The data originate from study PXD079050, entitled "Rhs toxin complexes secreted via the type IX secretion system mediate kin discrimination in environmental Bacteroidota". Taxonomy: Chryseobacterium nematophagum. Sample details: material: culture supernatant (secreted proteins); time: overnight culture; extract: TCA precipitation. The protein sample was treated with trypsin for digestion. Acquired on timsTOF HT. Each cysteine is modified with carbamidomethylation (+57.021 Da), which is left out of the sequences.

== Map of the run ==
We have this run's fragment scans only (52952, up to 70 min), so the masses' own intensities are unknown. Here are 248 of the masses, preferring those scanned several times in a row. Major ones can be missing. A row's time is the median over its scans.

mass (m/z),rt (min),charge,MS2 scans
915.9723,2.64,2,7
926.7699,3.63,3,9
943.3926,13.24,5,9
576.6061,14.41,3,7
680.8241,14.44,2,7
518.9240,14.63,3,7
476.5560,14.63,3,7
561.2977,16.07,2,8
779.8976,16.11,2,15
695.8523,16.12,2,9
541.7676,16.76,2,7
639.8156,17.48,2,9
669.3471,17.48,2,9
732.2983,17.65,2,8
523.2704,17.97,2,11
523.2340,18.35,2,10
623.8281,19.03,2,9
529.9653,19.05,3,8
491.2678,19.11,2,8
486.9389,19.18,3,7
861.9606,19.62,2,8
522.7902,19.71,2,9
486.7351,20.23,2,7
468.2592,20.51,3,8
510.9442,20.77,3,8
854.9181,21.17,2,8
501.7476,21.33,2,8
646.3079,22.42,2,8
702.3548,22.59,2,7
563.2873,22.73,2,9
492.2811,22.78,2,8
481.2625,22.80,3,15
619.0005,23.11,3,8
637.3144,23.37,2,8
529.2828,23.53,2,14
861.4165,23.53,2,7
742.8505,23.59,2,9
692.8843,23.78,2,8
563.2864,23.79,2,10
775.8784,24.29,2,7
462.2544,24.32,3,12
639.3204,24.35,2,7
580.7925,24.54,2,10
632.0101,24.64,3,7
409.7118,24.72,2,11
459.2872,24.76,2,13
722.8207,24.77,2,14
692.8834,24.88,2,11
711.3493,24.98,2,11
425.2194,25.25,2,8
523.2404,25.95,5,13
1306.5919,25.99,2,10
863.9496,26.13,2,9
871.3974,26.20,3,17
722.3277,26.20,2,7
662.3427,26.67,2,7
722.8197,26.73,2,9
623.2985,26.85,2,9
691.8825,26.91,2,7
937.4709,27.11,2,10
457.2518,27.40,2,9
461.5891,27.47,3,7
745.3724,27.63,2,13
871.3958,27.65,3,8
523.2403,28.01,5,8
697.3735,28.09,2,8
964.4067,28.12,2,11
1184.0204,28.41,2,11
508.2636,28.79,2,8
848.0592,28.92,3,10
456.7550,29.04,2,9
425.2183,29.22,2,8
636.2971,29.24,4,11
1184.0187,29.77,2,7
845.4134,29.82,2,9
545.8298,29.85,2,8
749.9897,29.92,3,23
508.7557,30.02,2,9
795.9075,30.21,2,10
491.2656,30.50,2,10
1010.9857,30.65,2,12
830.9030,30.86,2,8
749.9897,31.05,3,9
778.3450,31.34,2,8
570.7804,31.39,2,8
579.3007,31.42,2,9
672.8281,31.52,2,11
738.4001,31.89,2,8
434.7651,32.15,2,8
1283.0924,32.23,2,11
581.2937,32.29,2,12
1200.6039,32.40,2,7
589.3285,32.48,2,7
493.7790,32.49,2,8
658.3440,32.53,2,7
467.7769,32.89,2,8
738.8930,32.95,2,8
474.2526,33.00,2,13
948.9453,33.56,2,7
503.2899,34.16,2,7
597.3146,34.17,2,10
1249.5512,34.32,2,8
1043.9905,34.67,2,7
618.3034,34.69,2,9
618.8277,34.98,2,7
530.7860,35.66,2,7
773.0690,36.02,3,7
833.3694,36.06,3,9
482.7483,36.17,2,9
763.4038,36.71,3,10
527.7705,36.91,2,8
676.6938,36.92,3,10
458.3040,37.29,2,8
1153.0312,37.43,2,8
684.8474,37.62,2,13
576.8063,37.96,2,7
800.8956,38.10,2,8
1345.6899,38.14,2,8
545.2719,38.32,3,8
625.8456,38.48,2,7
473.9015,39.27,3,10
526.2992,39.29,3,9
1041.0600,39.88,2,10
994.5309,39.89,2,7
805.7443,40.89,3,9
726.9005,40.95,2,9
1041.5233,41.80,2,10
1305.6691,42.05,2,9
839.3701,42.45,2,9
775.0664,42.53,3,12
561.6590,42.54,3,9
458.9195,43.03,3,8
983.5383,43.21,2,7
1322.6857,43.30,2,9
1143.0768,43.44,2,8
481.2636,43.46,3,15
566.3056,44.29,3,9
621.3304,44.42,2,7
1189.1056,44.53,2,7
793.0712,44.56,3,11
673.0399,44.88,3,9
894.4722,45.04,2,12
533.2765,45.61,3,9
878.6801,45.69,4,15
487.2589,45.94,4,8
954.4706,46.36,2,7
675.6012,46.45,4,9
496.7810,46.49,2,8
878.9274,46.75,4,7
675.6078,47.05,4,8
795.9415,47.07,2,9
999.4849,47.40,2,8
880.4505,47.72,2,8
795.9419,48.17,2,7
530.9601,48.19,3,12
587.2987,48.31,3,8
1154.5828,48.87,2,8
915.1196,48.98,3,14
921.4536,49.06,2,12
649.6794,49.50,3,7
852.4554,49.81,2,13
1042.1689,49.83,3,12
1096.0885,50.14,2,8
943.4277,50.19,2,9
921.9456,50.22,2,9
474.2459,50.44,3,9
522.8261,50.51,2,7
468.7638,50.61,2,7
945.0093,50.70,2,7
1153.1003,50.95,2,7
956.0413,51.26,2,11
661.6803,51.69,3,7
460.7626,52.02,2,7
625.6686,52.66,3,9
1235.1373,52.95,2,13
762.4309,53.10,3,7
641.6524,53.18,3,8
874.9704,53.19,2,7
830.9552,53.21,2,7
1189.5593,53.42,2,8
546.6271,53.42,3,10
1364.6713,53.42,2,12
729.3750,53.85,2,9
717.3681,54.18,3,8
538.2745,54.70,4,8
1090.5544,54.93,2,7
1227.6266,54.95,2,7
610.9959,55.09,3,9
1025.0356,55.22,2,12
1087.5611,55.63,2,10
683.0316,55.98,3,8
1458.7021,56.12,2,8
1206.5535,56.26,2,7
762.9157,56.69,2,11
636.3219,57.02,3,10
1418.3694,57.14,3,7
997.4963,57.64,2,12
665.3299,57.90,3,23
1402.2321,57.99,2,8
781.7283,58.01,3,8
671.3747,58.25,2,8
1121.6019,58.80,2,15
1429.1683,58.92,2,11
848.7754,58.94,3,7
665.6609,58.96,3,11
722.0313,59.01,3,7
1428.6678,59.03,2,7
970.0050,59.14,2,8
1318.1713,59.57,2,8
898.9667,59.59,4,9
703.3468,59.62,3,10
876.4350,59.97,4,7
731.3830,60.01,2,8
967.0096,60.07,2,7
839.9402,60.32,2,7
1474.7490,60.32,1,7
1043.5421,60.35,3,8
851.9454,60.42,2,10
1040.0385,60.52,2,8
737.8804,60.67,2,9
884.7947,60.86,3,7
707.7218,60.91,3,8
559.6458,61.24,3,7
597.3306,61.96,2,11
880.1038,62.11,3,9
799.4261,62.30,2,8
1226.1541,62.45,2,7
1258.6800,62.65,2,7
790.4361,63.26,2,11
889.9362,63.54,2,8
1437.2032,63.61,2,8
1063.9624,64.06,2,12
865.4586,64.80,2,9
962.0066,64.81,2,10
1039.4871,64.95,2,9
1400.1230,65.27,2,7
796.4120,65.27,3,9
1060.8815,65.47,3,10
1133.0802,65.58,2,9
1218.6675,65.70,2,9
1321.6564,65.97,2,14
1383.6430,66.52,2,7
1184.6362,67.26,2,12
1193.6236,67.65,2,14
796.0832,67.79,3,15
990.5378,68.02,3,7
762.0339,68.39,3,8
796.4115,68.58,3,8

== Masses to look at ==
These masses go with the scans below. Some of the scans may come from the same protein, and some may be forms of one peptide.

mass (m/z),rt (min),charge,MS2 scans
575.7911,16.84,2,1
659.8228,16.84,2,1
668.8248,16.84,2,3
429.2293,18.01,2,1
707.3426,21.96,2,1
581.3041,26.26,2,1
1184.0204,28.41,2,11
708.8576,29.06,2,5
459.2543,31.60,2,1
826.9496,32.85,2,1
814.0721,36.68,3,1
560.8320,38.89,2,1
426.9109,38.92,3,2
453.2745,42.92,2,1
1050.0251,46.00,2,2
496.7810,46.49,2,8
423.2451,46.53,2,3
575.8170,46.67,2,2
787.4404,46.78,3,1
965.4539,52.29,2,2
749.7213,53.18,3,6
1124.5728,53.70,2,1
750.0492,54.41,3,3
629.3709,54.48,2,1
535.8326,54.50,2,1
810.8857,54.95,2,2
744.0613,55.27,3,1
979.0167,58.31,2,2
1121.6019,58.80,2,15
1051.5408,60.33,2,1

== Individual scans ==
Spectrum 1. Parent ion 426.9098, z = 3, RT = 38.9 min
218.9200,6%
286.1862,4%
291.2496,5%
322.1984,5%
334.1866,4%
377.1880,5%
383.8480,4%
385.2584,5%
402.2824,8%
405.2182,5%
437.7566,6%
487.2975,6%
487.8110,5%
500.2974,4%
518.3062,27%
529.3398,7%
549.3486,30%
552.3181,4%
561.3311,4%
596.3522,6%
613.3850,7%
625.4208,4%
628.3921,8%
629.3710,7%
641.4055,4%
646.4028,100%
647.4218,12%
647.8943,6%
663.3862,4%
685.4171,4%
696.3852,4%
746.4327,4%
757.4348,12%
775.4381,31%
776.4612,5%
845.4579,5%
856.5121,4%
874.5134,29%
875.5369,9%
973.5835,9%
Likeliest peptide: SAFVVEPFVRK [firm, 99%]
Identified fragments:
646.4028  y5
775.4381  y6
549.3486  y4
874.5134  y7
757.4348  y6-H2O
973.5835  y8
402.2824  y3
629.3710  y5-NH3
487.2975  y8^2
437.7566  y7^2
596.3522  y10^2
385.2584  y3-NH3
405.2182  b4
552.3181  y9-NH3^2
856.5121  y7-H2O
286.1862  y2-NH3
500.2974  internal PFVR

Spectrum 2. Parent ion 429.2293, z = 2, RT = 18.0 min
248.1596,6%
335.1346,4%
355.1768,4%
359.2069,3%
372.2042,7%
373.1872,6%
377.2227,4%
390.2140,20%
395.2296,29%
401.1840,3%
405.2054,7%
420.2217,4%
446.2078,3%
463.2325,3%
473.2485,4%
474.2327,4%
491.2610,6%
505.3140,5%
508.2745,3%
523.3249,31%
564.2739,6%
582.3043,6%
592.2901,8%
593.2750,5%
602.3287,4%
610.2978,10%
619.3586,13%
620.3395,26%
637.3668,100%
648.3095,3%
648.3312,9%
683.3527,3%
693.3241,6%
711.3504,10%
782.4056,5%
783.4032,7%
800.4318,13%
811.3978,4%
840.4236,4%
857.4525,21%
Likeliest peptide: GYNKFTK [firm, 99%]
Identified fragments:
637.3668  y5
523.3249  y4
395.2296  y3
620.3395  y5-NH3
857.4525  precursor
390.2140  internal NKF
619.3586  y5-H2O
800.4318  y6
711.3504  b6
610.2978  b5
592.2901  b5-H2O
783.4032  y6-NH3
491.2610  internal NKFT
248.1596  y2
582.3043  a5
593.2750  b5-NH3
505.3140  y4-H2O
335.1346  b3
377.2227  y3-H2O
420.2217  precursor-H2O^2
446.2078  b4-NH3
683.3527  a6
463.2325  b4

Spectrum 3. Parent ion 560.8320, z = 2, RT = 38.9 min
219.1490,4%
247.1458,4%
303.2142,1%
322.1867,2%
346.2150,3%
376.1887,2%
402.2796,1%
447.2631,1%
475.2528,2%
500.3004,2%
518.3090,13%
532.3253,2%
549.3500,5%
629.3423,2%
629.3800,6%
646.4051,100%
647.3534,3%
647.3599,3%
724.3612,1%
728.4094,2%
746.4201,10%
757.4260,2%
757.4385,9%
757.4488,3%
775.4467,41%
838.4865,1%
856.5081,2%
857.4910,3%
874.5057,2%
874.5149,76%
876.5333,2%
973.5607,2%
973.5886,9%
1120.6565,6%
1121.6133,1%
Relative to scan 1, the neutral mass is about 158.06 Da lighter. Recurring here: that scan's y3, y4, y5, y6, y7 and y8.
Likeliest peptide: FVVEPFVRK [firm, 99%]
Identified fragments:
646.4051  y5
874.5149  y7
775.4467  y6
757.4385  y6-H2O
973.5886  y8
1120.6565  precursor
629.3800  y5-NH3
549.3500  y4
247.1458  b2
219.1490  a2
346.2150  b3
857.4910  y7-NH3
475.2528  b4
500.3004  internal PFVR
532.3253  y4-NH3
856.5081  y7-H2O
447.2631  a4
303.2142  y2
402.2796  y3

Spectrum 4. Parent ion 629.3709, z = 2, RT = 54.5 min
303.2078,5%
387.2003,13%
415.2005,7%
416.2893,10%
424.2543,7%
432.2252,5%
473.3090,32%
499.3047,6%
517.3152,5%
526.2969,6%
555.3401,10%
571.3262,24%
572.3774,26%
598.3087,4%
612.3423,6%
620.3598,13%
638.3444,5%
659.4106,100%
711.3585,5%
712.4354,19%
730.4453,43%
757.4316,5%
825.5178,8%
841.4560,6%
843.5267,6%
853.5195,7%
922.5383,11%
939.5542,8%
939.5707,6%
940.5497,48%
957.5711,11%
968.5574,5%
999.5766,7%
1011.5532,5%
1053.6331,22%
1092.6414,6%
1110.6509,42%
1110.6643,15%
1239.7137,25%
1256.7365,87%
Likeliest peptide: FGLN[-17.0265]LASVGLGVK [fair, 75%]
Identified fragments:
659.4106  y7
940.5497  y10
730.4453  y8
1110.6509  y12
473.3090  y5
572.3774  y6
1053.6331  y11
712.4354  y8-H2O
620.3598  precursor-H2O^2
922.5383  y10-H2O
555.3401  y6-NH3
416.2893  y4
825.5178  y9-H2O
415.2005  b4
843.5267  y9
1092.6414  y12-H2O
303.2078  y3

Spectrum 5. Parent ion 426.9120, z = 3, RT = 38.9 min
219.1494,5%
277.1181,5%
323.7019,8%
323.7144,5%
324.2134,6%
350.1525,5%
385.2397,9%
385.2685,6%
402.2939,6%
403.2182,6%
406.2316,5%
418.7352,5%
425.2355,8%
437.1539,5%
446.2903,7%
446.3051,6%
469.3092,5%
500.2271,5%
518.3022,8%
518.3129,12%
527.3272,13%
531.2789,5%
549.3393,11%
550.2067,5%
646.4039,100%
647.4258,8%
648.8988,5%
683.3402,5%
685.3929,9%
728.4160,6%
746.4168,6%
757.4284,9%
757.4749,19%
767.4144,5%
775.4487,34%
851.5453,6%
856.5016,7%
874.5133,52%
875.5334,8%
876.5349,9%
Same precursor as scan 1 and at about the same time. The peaks in common include scan 1's y5, y6 and y7.
Likeliest peptide: SAFVVEPFVRK [good, 90%]
Identified fragments:
646.4039  y5
874.5133  y7
775.4487  y6
757.4284  y6-H2O
323.7019  y5^2
856.5016  y7-H2O

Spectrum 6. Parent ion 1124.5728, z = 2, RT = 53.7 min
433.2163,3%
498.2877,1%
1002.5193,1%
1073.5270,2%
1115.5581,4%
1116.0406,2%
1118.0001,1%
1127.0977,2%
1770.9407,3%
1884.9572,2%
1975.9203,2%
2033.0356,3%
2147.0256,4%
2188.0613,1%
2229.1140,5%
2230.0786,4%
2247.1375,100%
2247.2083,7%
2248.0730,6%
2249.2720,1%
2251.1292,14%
Likeliest peptide: TNFN[+0.9840]SFGVSVKPGLDYFLNK [speculative, 35%] / TN[+0.9840]FNSFGVSVKPGLDYFLNK [speculative, 5%]
Localization is not certain.
Identified fragments, assuming the first:
1115.5581  precursor-H2O^2
1770.9407  y16
2033.0356  y18
1116.0406  precursor-NH3^2

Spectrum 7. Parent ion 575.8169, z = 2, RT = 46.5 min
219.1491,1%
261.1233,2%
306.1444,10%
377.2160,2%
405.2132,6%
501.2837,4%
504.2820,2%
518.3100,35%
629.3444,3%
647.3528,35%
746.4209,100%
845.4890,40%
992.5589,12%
Compared with scan 1, the neutral mass is about 128.09 Da lighter. The peaks in common include scan 1's b4. Moved by the same mass: that scan's y5 to 518.3100 (y4 here), y6 to 647.3528 (y5 here), y7 to 746.4209 (y6 here), y8 to 845.4890 (y7 here).
Likeliest peptide: SAFVVEPFVR [firm, 99%]
Identified fragments:
746.4209  y6
845.4890  y7
518.3100  y4
647.3528  y5
992.5589  y8
306.1444  b3
405.2132  b4
501.2837  y4-NH3
629.3444  y5-H2O
377.2160  a4
504.2820  b5

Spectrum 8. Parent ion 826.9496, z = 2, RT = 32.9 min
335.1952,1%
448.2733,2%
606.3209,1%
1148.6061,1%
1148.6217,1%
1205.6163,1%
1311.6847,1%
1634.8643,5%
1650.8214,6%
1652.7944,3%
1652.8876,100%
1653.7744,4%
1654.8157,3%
Likeliest peptide: KAAAYTNTDLGVLSTK [good, 90%]
Identified fragments:
1652.8876  precursor
448.2733  y4
1205.6163  b12
1311.6847  y12
1148.6217  y11
606.3209  b6
335.1952  y3

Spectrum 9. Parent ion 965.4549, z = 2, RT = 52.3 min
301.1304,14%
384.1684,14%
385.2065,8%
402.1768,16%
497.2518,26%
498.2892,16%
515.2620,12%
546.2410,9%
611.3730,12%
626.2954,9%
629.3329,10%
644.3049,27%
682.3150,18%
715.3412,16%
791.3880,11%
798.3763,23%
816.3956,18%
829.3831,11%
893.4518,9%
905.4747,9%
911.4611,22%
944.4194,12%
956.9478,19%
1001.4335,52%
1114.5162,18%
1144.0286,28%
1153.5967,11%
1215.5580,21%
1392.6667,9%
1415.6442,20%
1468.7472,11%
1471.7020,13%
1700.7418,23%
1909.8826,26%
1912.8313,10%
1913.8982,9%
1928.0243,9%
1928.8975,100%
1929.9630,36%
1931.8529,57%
Likeliest peptide: NWTIEATIGDFGYNNSK [firm, 99%]
Identified fragments:
1001.4335  y9
644.3049  b5
497.2518  b4-H2O
798.3763  b7-H2O
911.4611  b8-H2O
1215.5580  y11
1415.6442  y13
956.9478  precursor-NH3^2
682.3150  y6
1114.5162  y10
816.3956  b7
402.1768  b3
715.3412  b6
384.1684  b3-H2O
301.1304  b2
944.4194  y8
515.2620  b4
829.3831  y7
626.2954  b5-H2O

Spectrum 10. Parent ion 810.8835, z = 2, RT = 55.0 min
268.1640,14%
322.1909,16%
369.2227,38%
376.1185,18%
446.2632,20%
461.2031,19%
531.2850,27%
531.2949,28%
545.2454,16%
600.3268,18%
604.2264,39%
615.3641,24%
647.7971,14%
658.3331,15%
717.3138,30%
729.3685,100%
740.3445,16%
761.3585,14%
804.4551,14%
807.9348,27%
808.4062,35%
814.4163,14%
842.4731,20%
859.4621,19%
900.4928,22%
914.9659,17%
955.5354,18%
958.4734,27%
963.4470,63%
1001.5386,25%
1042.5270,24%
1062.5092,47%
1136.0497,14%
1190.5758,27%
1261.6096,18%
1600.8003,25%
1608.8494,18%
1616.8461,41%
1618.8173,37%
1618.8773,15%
Likeliest peptide: DMIAQVCDEILEGK [good, 90%]
Identified fragments:
963.4470  y8
1062.5092  y9
1190.5758  y10
446.2632  y4
1261.6096  y11
658.3331  b6

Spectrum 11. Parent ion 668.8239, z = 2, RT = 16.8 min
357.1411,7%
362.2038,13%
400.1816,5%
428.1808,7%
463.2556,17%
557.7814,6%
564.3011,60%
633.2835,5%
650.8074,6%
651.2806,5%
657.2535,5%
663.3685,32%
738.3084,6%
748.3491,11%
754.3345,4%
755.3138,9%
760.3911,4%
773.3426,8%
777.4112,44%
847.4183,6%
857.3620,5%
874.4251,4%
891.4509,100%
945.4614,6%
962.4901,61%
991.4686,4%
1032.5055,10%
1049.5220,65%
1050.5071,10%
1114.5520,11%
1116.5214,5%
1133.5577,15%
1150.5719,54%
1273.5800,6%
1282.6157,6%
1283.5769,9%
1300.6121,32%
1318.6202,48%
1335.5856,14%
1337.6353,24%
Likeliest peptide: GETSANNVTTSQK [firm, 99%]
Identified fragments:
891.4509  y8
1049.5220  y10
962.4901  y9
564.3011  y5
1150.5719  y11
777.4112  y7
663.3685  y6
463.2556  y4
362.2038  y3
1032.5055  y10-NH3
773.3426  b8
428.1808  b5-H2O
357.1411  b4-H2O
945.4614  y9-NH3
657.2535  b7-NH3
857.3620  b9-NH3
760.3911  y7-NH3
874.4251  y8-NH3

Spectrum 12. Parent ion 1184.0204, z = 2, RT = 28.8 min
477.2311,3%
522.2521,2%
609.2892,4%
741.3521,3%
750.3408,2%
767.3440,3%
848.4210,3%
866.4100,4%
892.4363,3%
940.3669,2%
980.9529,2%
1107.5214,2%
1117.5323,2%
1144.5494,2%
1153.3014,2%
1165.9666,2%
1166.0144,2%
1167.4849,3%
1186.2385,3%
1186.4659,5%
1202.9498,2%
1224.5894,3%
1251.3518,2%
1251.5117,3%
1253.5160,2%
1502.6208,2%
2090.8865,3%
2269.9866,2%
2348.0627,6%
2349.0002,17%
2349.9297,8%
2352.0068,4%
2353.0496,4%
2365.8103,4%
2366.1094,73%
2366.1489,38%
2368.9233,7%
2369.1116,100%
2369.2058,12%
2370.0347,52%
Likeliest peptide: GTTYVSGTVSYSSEQDNNDNTK [good, 90%]
Identified fragments:
866.4100  b9
609.2892  b6
477.2311  y4
848.4210  b9-H2O
2090.8865  y19-NH3
1251.5117  y11
767.3440  b8
522.2521  b5

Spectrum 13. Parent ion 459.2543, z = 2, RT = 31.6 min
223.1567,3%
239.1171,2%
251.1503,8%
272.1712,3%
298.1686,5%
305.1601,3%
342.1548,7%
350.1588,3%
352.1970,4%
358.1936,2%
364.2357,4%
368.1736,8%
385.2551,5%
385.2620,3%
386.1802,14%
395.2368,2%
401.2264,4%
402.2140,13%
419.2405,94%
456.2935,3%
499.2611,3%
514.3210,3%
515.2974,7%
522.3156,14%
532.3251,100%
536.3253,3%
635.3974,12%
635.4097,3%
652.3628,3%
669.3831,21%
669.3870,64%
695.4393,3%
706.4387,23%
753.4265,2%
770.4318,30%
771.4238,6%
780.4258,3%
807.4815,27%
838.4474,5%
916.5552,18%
Likeliest peptide: FTHLPFR [firm, 99%]
Identified fragments:
532.3251  y4
419.2405  y3
770.4318  y6
669.3831  y5
386.1802  b3
402.2140  y3-NH3
368.1736  b3-H2O
251.1503  internal HL
515.2974  y4-NH3
352.1970  internal THL
401.2264  y3-H2O
652.3628  y5-NH3
223.1567  internal HL-CO
499.2611  b4
305.1601  y2-NH3

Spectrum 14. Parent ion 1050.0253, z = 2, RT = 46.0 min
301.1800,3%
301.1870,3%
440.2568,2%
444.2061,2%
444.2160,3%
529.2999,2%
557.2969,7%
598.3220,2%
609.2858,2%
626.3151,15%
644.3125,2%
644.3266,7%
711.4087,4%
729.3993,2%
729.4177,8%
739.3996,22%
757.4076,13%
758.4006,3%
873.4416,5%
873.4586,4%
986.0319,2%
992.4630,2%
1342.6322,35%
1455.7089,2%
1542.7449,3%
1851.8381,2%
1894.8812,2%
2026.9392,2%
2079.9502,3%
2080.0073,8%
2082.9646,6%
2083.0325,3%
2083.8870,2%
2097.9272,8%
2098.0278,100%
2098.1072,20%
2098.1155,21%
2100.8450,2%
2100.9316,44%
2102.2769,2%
Likeliest peptide: SGIGEISIPENEPGSSIMPGK [good, 90%]
Identified fragments:
1342.6322  y13
739.3996  b8-H2O
626.3151  b7-H2O
757.4076  b8
729.4177  a8
557.2969  b6
644.3266  b7
873.4416  y9
1542.7449  y15
301.1870  y3
444.2061  b5
1455.7089  y14
529.2999  a6

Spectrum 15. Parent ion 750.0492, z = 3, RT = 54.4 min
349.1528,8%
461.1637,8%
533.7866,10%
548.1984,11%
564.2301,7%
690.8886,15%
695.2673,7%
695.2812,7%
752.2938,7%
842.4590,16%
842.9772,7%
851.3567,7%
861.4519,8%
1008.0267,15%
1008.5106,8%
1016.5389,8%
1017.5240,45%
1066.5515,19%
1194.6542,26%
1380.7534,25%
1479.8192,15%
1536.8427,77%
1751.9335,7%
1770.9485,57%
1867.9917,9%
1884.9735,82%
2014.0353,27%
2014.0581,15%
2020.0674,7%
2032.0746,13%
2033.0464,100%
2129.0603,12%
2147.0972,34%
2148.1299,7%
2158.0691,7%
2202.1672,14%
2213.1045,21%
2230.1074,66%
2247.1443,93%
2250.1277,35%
Likeliest peptide: TN[+0.9840]FNSFGVSVKPGLDYFLNK [good, 90%]
Identified fragments:
1884.9735  y17
1536.8427  y14
1770.9485  y16
2147.0972  y19
2014.0353  y18-H2O
1194.6542  y10
1380.7534  y12
1066.5515  y9
842.4590  y15^2
1008.0267  y18-NH3^2
1479.8192  y13
690.8886  y12^2
2032.0746  y18
2129.0603  y19-H2O
548.1984  b5-NH3
533.7866  y9^2
1867.9917  y17-NH3
1016.5389  y18^2
461.1637  b4-NH3
349.1528  internal FNS
695.2673  b6-NH3
851.3567  b8-NH3
752.2938  b7-NH3

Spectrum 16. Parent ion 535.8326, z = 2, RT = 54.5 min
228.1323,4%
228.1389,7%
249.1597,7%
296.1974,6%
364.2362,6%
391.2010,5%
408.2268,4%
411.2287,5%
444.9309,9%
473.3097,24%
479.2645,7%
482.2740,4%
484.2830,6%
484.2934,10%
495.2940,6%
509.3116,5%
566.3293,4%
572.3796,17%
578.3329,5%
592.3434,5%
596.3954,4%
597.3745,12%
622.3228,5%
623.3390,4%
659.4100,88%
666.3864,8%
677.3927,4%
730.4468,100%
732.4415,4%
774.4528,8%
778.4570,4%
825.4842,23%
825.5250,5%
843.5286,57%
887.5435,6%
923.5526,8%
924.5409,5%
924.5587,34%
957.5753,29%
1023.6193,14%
Likeliest peptide: LNLASVGLGVK [firm, 99%]
Identified fragments:
730.4468  y8
659.4100  y7
843.5286  y9
924.5587  b10
957.5753  y10
473.3097  y5
825.4842  b9
572.3796  y6
825.5250  y9-H2O
228.1323  b2

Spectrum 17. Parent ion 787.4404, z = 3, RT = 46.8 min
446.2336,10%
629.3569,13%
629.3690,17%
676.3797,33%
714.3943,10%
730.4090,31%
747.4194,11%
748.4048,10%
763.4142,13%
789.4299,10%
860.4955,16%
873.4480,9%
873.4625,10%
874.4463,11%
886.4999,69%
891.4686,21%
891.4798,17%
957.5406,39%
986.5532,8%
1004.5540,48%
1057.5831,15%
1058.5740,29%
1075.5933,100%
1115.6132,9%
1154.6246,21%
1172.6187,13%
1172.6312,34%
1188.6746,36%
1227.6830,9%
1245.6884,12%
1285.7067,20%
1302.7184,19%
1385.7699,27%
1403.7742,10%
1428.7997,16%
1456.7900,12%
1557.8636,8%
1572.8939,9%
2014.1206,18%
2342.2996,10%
Likeliest peptide: NTLPHLSQLALGGTAVGTGLNTPK [firm, 98%]
Identified fragments:
1075.5933  b10
886.4999  y9
1004.5540  b9
957.5406  y10
1188.6746  b11
1172.6312  y13
676.3797  b6
730.4090  y7
1058.5740  y11
1385.7699  b14-H2O
1154.6246  y13-H2O
891.4686  b8
1285.7067  y14
1302.7184  b13
2014.1206  y21-H2O
1057.5831  b10-H2O
763.4142  b7
629.3569  y6
1456.7900  b15-H2O
1245.6884  b12
874.4463  b8-NH3
873.4625  b8-H2O
1403.7742  b14
446.2336  b8^2
1227.6830  b12-H2O
1115.6132  y12
986.5532  b9-H2O

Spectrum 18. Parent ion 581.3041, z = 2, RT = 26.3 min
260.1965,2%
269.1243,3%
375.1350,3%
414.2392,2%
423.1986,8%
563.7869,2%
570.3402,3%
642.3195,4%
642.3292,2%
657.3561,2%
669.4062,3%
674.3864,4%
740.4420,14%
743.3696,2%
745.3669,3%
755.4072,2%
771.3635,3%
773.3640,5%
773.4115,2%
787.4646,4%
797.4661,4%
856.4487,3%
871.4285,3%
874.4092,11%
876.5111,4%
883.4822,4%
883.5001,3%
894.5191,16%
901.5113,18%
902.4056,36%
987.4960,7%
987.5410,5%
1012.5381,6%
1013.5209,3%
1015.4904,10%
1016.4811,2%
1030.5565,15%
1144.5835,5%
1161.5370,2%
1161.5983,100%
Likeliest peptide: MENLREELK [firm, 99%]
Identified fragments:
1161.5983  precursor
902.4056  b7
901.5113  y7
1030.5565  y8
874.4092  a7
1015.4904  b8
987.4960  a8
1012.5381  y8-H2O
773.3640  b6
674.3864  y5
787.4646  y6
883.5001  y7-H2O
745.3669  a6
1013.5209  y8-NH3
375.1350  b3
260.1965  y2
657.3561  y5-NH3

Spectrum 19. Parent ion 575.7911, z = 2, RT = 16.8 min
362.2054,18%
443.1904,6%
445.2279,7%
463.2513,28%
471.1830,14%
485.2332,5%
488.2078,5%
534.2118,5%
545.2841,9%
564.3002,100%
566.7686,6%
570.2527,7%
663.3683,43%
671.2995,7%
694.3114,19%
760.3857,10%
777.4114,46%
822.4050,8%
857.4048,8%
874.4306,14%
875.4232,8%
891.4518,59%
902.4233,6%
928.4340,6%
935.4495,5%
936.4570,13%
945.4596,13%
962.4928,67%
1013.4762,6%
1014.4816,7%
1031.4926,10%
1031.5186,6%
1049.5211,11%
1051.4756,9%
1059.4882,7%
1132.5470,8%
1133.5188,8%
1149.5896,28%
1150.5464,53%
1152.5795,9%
Against scan 11, the neutral mass is about 186.07 Da lighter. Shared peaks include scan 11's y3, y4, y5, y6, y7, y8, y9 and y10.
Likeliest peptide: TSANNVTTSQK [firm, 99%]
Identified fragments:
564.3002  y5
962.4928  y9
891.4518  y8
777.4114  y7
663.3683  y6
463.2513  y4
362.2054  y3
874.4306  y8-NH3
471.1830  b5-NH3
945.4596  y9-NH3
1049.5211  y10
760.3857  y7-NH3
671.2995  b7-NH3
570.2527  b6-NH3
1031.5186  y10-H2O
488.2078  b5

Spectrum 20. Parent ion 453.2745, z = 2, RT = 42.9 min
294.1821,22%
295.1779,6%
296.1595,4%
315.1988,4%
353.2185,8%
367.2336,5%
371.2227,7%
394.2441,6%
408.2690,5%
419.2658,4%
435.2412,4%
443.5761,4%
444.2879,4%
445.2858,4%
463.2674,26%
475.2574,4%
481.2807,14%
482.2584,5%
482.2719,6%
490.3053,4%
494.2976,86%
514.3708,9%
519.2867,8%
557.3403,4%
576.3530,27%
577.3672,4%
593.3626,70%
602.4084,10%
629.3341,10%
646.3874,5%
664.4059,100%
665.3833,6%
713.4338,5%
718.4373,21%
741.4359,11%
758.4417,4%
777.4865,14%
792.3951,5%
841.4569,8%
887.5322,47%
Likeliest peptide: QLAVSLFK [firm, 99%]
Identified fragments:
664.4059  y6
494.2976  y4
593.3626  y5
294.1821  y2
481.2807  b5-H2O
777.4865  y7
741.4359  b7-H2O
295.1779  b3-H2O
394.2441  b4-H2O
482.2584  b5-NH3
646.3874  y6-H2O
296.1595  b3-NH3

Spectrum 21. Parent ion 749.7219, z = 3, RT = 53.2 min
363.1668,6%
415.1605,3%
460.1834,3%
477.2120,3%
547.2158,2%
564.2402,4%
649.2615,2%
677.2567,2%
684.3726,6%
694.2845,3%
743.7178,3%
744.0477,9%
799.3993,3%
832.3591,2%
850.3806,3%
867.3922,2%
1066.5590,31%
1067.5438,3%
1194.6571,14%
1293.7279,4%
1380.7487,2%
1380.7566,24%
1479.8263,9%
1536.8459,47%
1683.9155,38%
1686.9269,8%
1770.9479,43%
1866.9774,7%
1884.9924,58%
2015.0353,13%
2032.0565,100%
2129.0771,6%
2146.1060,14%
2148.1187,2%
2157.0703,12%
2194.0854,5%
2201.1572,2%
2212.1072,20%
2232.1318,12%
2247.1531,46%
Relative to scan 15, the neutral mass is about 0.98 Da lighter. Recurring here: scan 15's y9, y10, y12, y13, y14, y16, y17 and y18. Moved by the same mass: that scan's y19 to 2146.1060.
Likeliest peptide: TNFNSFGVSVKPGLDYFLNK [firm, 99%]
Identified fragments:
2032.0565  y18
1884.9924  y17
1536.8459  y14
2247.1531  precursor
1770.9479  y16
1683.9155  y15
1066.5590  y9
2146.1060  y19
1194.6571  y10
2015.0353  y18-NH3
1479.8263  y13
744.0477  precursor-NH3^3
1866.9774  y17-H2O
2129.0771  y19-NH3
363.1668  b3
684.3726  y5
564.2402  b5
1293.7279  y11
694.2845  b6-NH3
477.2120  b4
743.7178  precursor-H2O^3
799.3993  y6
850.3806  b8-NH3
460.1834  b4-NH3
547.2158  b5-NH3
1380.7487  y12

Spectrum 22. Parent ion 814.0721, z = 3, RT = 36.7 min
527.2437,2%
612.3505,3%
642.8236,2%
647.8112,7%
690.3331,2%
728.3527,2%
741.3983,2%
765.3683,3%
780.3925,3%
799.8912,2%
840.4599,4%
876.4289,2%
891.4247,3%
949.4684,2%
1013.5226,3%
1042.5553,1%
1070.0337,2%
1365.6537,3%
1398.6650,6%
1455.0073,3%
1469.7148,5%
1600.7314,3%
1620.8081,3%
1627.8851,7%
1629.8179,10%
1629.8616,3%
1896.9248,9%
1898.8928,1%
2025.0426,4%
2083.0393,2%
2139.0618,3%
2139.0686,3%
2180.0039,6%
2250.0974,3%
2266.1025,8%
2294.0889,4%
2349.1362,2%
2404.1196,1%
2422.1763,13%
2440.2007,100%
Likeliest peptide: TAENKFEALAAHDAMVESHGALK [firm, 99%]
Identified fragments:
2440.2007  precursor
1896.9248  y18
2266.1025  a22
647.8112  y12^2
1398.6650  b13
1469.7148  b14
2294.0889  b22
2025.0426  y19
840.4599  y8
780.3925  y22^3
612.3505  y6
1620.8081  y16
2250.0974  y21-H2O
2139.0618  y20
1365.6537  y13
1600.7314  b15
891.4247  b8
741.3983  y7
527.2437  b5-NH3
1070.0337  y20^2
1898.8928  b18-NH3
1042.5553  y10

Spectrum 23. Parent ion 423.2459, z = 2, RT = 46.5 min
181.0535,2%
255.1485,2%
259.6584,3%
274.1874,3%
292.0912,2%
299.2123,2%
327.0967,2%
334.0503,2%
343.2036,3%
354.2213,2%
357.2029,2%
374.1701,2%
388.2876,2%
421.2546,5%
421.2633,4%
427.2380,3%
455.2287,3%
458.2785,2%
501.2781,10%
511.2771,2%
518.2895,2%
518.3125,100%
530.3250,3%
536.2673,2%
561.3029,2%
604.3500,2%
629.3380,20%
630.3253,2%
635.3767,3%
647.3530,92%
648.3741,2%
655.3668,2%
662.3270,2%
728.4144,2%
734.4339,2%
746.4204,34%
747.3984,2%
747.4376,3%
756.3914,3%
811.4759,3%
Against scan 7, this peptide measures about 305.14 Da lighter. The peaks in common include that scan's y4, y5 and y6.
Likeliest peptide: VVEPFVR [firm, 99%]
Identified fragments:
518.3125  y4
647.3530  y5
746.4204  y6
629.3380  y5-H2O
501.2781  y4-NH3
421.2546  y3
274.1874  y2
259.6584  y4^2
630.3253  y5-NH3
728.4144  y6-H2O
374.1701  internal EPF

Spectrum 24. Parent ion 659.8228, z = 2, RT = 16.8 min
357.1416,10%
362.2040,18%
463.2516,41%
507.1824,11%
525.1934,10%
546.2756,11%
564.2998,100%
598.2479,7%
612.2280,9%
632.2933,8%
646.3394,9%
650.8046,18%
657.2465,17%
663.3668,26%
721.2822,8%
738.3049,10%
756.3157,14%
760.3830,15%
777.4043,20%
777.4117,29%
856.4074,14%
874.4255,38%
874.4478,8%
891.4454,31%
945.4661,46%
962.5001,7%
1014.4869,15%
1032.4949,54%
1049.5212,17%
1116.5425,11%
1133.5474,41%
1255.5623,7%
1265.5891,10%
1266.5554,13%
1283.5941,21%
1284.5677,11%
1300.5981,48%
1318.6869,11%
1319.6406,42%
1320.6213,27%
Relative to scan 11, the neutral mass is about 18.00 Da lighter. Shared peaks include scan 11's y3, y4, y5, y6, y7, y9 and y10.
Likeliest peptide: GET[-18.0106]SANNVTTSQK [tentative, 55%] / GE[-18.0106]TSANNVTTSQK [speculative, 30%]
Localization is not certain.
Identified fragments, assuming the first:
564.2998  y5
1032.4949  y10-NH3
945.4661  y9-NH3
463.2516  y4
874.4255  y8-NH3
777.4117  y7
663.3668  y6
362.2040  y3
650.8046  precursor-H2O^2
1049.5212  y10
760.3830  y7-NH3
738.3049  b8-NH3
357.1416  b4
525.1934  b6-NH3
646.3394  y6-NH3
962.5001  y9

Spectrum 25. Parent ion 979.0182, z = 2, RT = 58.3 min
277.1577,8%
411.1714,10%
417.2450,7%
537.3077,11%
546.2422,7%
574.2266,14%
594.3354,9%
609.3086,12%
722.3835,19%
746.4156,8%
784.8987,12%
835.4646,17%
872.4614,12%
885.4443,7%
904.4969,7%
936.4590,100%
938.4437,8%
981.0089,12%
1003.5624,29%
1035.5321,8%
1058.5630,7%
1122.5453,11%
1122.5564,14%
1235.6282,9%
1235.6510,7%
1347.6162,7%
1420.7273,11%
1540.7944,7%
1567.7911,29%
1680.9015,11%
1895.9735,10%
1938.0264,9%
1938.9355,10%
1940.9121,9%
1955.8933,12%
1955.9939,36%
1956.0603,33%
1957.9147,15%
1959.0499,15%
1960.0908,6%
Likeliest peptide: LYIFGQLSVPM[+15.9949]QFGNVK [firm, 99%]
Identified fragments:
936.4590  y8
1567.7911  y14
1003.5624  b9-H2O
722.3835  b6
835.4646  b7
1122.5564  y10
872.4614  y8-CH4SO
1680.9015  y15
1420.7273  y13
537.3077  b4
594.3354  b5
1035.5321  y9
277.1577  b2
1235.6510  y11
417.2450  y4
1540.7944  b13
904.4969  b8-H2O
1058.5630  y10-CH4SO

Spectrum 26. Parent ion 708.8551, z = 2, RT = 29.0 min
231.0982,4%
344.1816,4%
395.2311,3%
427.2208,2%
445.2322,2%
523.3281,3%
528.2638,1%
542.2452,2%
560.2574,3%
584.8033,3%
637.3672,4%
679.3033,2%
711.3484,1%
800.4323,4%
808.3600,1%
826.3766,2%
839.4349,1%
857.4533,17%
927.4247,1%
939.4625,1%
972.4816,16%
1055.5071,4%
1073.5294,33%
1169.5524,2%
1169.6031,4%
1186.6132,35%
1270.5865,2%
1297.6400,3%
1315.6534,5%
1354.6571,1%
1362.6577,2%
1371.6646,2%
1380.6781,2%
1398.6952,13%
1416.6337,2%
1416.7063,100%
Compared with scan 2, the neutral mass is about 559.25 Da heavier. The peaks in common include that scan's y3, y4, y5 and y6. Moved by the same mass: that scan's b5 to 1169.5524 (b10 here), b6 to 1270.5865 (b11 here).
Likeliest peptide: TELTDGYNKFTK [firm, 99%]
Identified fragments:
1416.7063  precursor
1186.6132  y10
1073.5294  y9
857.4533  y7
972.4816  y8
1315.6534  y11
800.4323  y6
231.0982  b2
344.1816  b3
637.3672  y5
1055.5071  y9-H2O
395.2311  y3
523.3281  y4
560.2574  b5
1297.6400  y11-H2O
584.8033  y10-H2O^2
1270.5865  b11
445.2322  b4
1169.5524  b10
427.2208  b4-H2O
542.2452  b5-H2O
528.2638  y9-H2O^2
839.4349  y7-H2O

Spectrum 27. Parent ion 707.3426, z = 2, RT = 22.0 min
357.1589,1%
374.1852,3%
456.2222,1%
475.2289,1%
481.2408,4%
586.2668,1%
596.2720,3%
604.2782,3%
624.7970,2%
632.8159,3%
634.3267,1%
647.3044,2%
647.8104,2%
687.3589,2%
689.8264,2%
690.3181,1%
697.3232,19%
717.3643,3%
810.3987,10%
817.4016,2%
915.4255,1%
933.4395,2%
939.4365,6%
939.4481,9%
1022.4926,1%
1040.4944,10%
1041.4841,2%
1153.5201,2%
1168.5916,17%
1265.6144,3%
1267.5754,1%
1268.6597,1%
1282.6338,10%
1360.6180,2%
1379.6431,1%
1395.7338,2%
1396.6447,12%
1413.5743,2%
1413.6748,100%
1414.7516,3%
Likeliest peptide: MNKTELTDGYNK [firm, 99%]
Identified fragments:
1413.6748  precursor
697.3232  y6
1168.5916  y10
1282.6338  y11
810.3987  y7
1040.4944  y9
939.4365  y8
481.2408  y4
596.2720  y5
604.2782  b5
717.3643  b6
1265.6144  y11-NH3
374.1852  b3
632.8159  y11-H2O^2
933.4395  b8
1153.5201  b10
475.2289  b4
915.4255  b8-H2O
586.2668  b5-H2O
1267.5754  b11
357.1589  b3-NH3
1022.4926  y9-H2O

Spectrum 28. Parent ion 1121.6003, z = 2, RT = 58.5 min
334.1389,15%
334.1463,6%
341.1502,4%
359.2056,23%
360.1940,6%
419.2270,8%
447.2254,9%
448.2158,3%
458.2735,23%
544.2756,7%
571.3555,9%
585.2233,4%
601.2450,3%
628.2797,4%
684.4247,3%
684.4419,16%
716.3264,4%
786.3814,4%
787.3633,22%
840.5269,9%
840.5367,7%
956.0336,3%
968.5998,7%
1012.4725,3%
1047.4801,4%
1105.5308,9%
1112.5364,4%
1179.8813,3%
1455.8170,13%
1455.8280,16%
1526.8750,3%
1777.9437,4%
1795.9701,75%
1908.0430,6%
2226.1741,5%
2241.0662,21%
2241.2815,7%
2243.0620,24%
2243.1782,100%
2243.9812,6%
Likeliest peptide: unassigned
Seems to contain ions of: AFDLPNGAPYNLQGVIIVPSR (2+), giving b3 334.1389, y3 359.2056, b4 447.2254, y4 458.2735, b5 544.2756, y5 571.3555, y6 684.4419, b8 786.3814, y8 840.5269, y13 1455.8280, y14 1526.8750

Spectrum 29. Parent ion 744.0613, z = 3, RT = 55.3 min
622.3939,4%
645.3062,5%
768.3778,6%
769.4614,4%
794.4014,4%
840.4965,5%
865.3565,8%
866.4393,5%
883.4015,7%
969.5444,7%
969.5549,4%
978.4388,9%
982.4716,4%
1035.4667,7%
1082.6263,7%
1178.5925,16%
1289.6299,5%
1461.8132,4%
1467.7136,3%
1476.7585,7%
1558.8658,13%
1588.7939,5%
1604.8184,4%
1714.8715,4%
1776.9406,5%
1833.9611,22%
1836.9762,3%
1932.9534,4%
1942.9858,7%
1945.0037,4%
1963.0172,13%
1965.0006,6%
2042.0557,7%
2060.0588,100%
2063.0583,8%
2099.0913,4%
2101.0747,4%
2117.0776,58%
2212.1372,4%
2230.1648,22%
Likeliest peptide: IGPEGSMPHEIIEAFAYLKK [firm, 99%]
Identified fragments:
2060.0588  y18
2117.0776  y19
2230.1648  precursor
1833.9611  y16
1558.8658  y13
1963.0172  y17
1082.6263  y9
969.5444  y8
2042.0557  y18-H2O
1035.4667  b10
1776.9406  y15
840.4965  y7
1461.8132  y12
622.3939  y5
1945.0037  y17-H2O
769.4614  y6

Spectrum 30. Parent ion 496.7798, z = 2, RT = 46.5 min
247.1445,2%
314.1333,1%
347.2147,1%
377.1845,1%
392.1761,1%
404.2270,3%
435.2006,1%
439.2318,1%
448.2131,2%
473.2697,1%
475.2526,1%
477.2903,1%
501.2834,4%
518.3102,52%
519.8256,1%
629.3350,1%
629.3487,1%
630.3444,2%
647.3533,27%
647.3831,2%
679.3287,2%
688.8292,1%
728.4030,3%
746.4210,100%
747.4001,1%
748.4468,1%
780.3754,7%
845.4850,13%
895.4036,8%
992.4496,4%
Compared with scan 3, the neutral mass is about 128.10 Da lighter. Shared peaks include that scan's b2 and b4. Shifted by that mass: scan 3's y5 to 518.3102 (y4 here), y6 to 647.3533 (y5 here), y7 to 746.4210 (y6 here), y8 to 845.4850 (y7 here).
Likeliest peptide: FVVEPFVR [firm, 99%]
Identified fragments:
746.4210  y6
518.3102  y4
647.3533  y5
845.4850  y7
501.2834  y4-NH3
728.4030  y6-H2O
404.2270  y3-NH3
247.1445  b2
629.3350  y5-H2O
475.2526  b4

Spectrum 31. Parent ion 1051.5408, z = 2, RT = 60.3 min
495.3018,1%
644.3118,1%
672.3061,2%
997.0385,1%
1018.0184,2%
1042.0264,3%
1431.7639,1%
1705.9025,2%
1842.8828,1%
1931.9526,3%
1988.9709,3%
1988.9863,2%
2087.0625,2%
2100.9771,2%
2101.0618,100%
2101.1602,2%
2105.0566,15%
Likeliest peptide: IGPEGSMPHEIIEAFAYLK [tentative, 60%]
Identified fragments:
1988.9709  y18
1931.9526  y17
672.3061  b7
1842.8828  b17
644.3118  a7

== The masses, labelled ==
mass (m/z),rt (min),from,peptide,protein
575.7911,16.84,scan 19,TSANNVTTSQK,Porin family protein (A0A3M7LAN6)
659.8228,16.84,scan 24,GET[-18.0106]SANNVTTSQK (site uncertain),Porin family protein (A0A3M7LAN6)
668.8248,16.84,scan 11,GETSANNVTTSQK,Porin family protein (A0A3M7LAN6)
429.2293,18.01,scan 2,GYNKFTK,Porin family protein (A0A3M7LAN6)
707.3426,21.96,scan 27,MNKTELTDGYNK,Porin family protein (A0A3M7LAN6)
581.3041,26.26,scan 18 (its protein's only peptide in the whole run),MENLREELK,Acyl carrier protein (A0A3M7TDZ8) (rests on one peptide)
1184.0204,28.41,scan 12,GTTYVSGTVSYSSEQDNNDNTK,Porin family protein (A0A3M7LAN6)
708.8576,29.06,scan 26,TELTDGYNKFTK,Porin family protein (A0A3M7LAN6)
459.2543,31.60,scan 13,FTHLPFR,fumC
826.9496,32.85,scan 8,KAAAYTNTDLGVLSTK,fumC
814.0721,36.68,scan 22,TAENKFEALAAHDAMVESHGALK,fumC
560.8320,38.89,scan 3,FVVEPFVRK,Porin family protein (A0A3M7LAN6)
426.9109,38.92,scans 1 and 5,SAFVVEPFVRK,Porin family protein (A0A3M7LAN6)
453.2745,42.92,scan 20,QLAVSLFK,fumC
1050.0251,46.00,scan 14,SGIGEISIPENEPGSSIMPGK,fumC
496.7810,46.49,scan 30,FVVEPFVR,Porin family protein (A0A3M7LAN6)
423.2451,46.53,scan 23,VVEPFVR,Porin family protein (A0A3M7LAN6)
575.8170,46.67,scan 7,SAFVVEPFVR,Porin family protein (A0A3M7LAN6)
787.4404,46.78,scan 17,NTLPHLSQLALGGTAVGTGLNTPK,fumC
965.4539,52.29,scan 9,NWTIEATIGDFGYNNSK,Porin family protein (A0A3M7LAN6)
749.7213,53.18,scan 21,TNFNSFGVSVKPGLDYFLNK,Porin family protein (A0A3M7LAN6)
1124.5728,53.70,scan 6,TNFN[+0.9840]SFGVSVKPGLDYFLNK (only a guess),"Porin family protein (A0A3M7LAN6), if the peptide is right"
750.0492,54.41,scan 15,TN[+0.9840]FNSFGVSVKPGLDYFLNK,Porin family protein (A0A3M7LAN6)
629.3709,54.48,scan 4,FGLN[-17.0265]LASVGLGVK (uncertain),"Porin family protein (A0A3M7LAN6), if the peptide is right"
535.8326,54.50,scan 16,LNLASVGLGVK,Porin family protein (A0A3M7LAN6)
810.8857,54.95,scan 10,DMIAQVCDEILEGK,fumC
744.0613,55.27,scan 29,IGPEGSMPHEIIEAFAYLKK,fumC
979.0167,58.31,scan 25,LYIFGQLSVPM[+15.9949]QFGNVK,Porin family protein (A0A3M7LAN6)
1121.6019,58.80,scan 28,not assigned,-
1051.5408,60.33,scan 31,IGPEGSMPHEIIEAFAYLK (uncertain),"fumC, if the peptide is right"

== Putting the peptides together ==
- Scans 1, 2, 3, 5, 7, 9, 11, 12, 15, 16, 19, 21, 23, 24, 25, 26, 27 and 30: 15 peptides of Porin family protein (D1632_11945, A0A3M7LAN6). These scans cover residues 23-44, 74-99, 107-173 and 187-197 of its 202 residues. Scans 4 and 6 may belong here too.
- Scans 8, 10, 13, 14, 17, 20, 22 and 29: 8 peptides of Fumarate hydratase class II (fumC, A0A3M7LEN2). These scans cover residues 34-68, 71-84, 217-240, 253-290 and 304-324 of its 464 residues. Scan 31 may belong here too.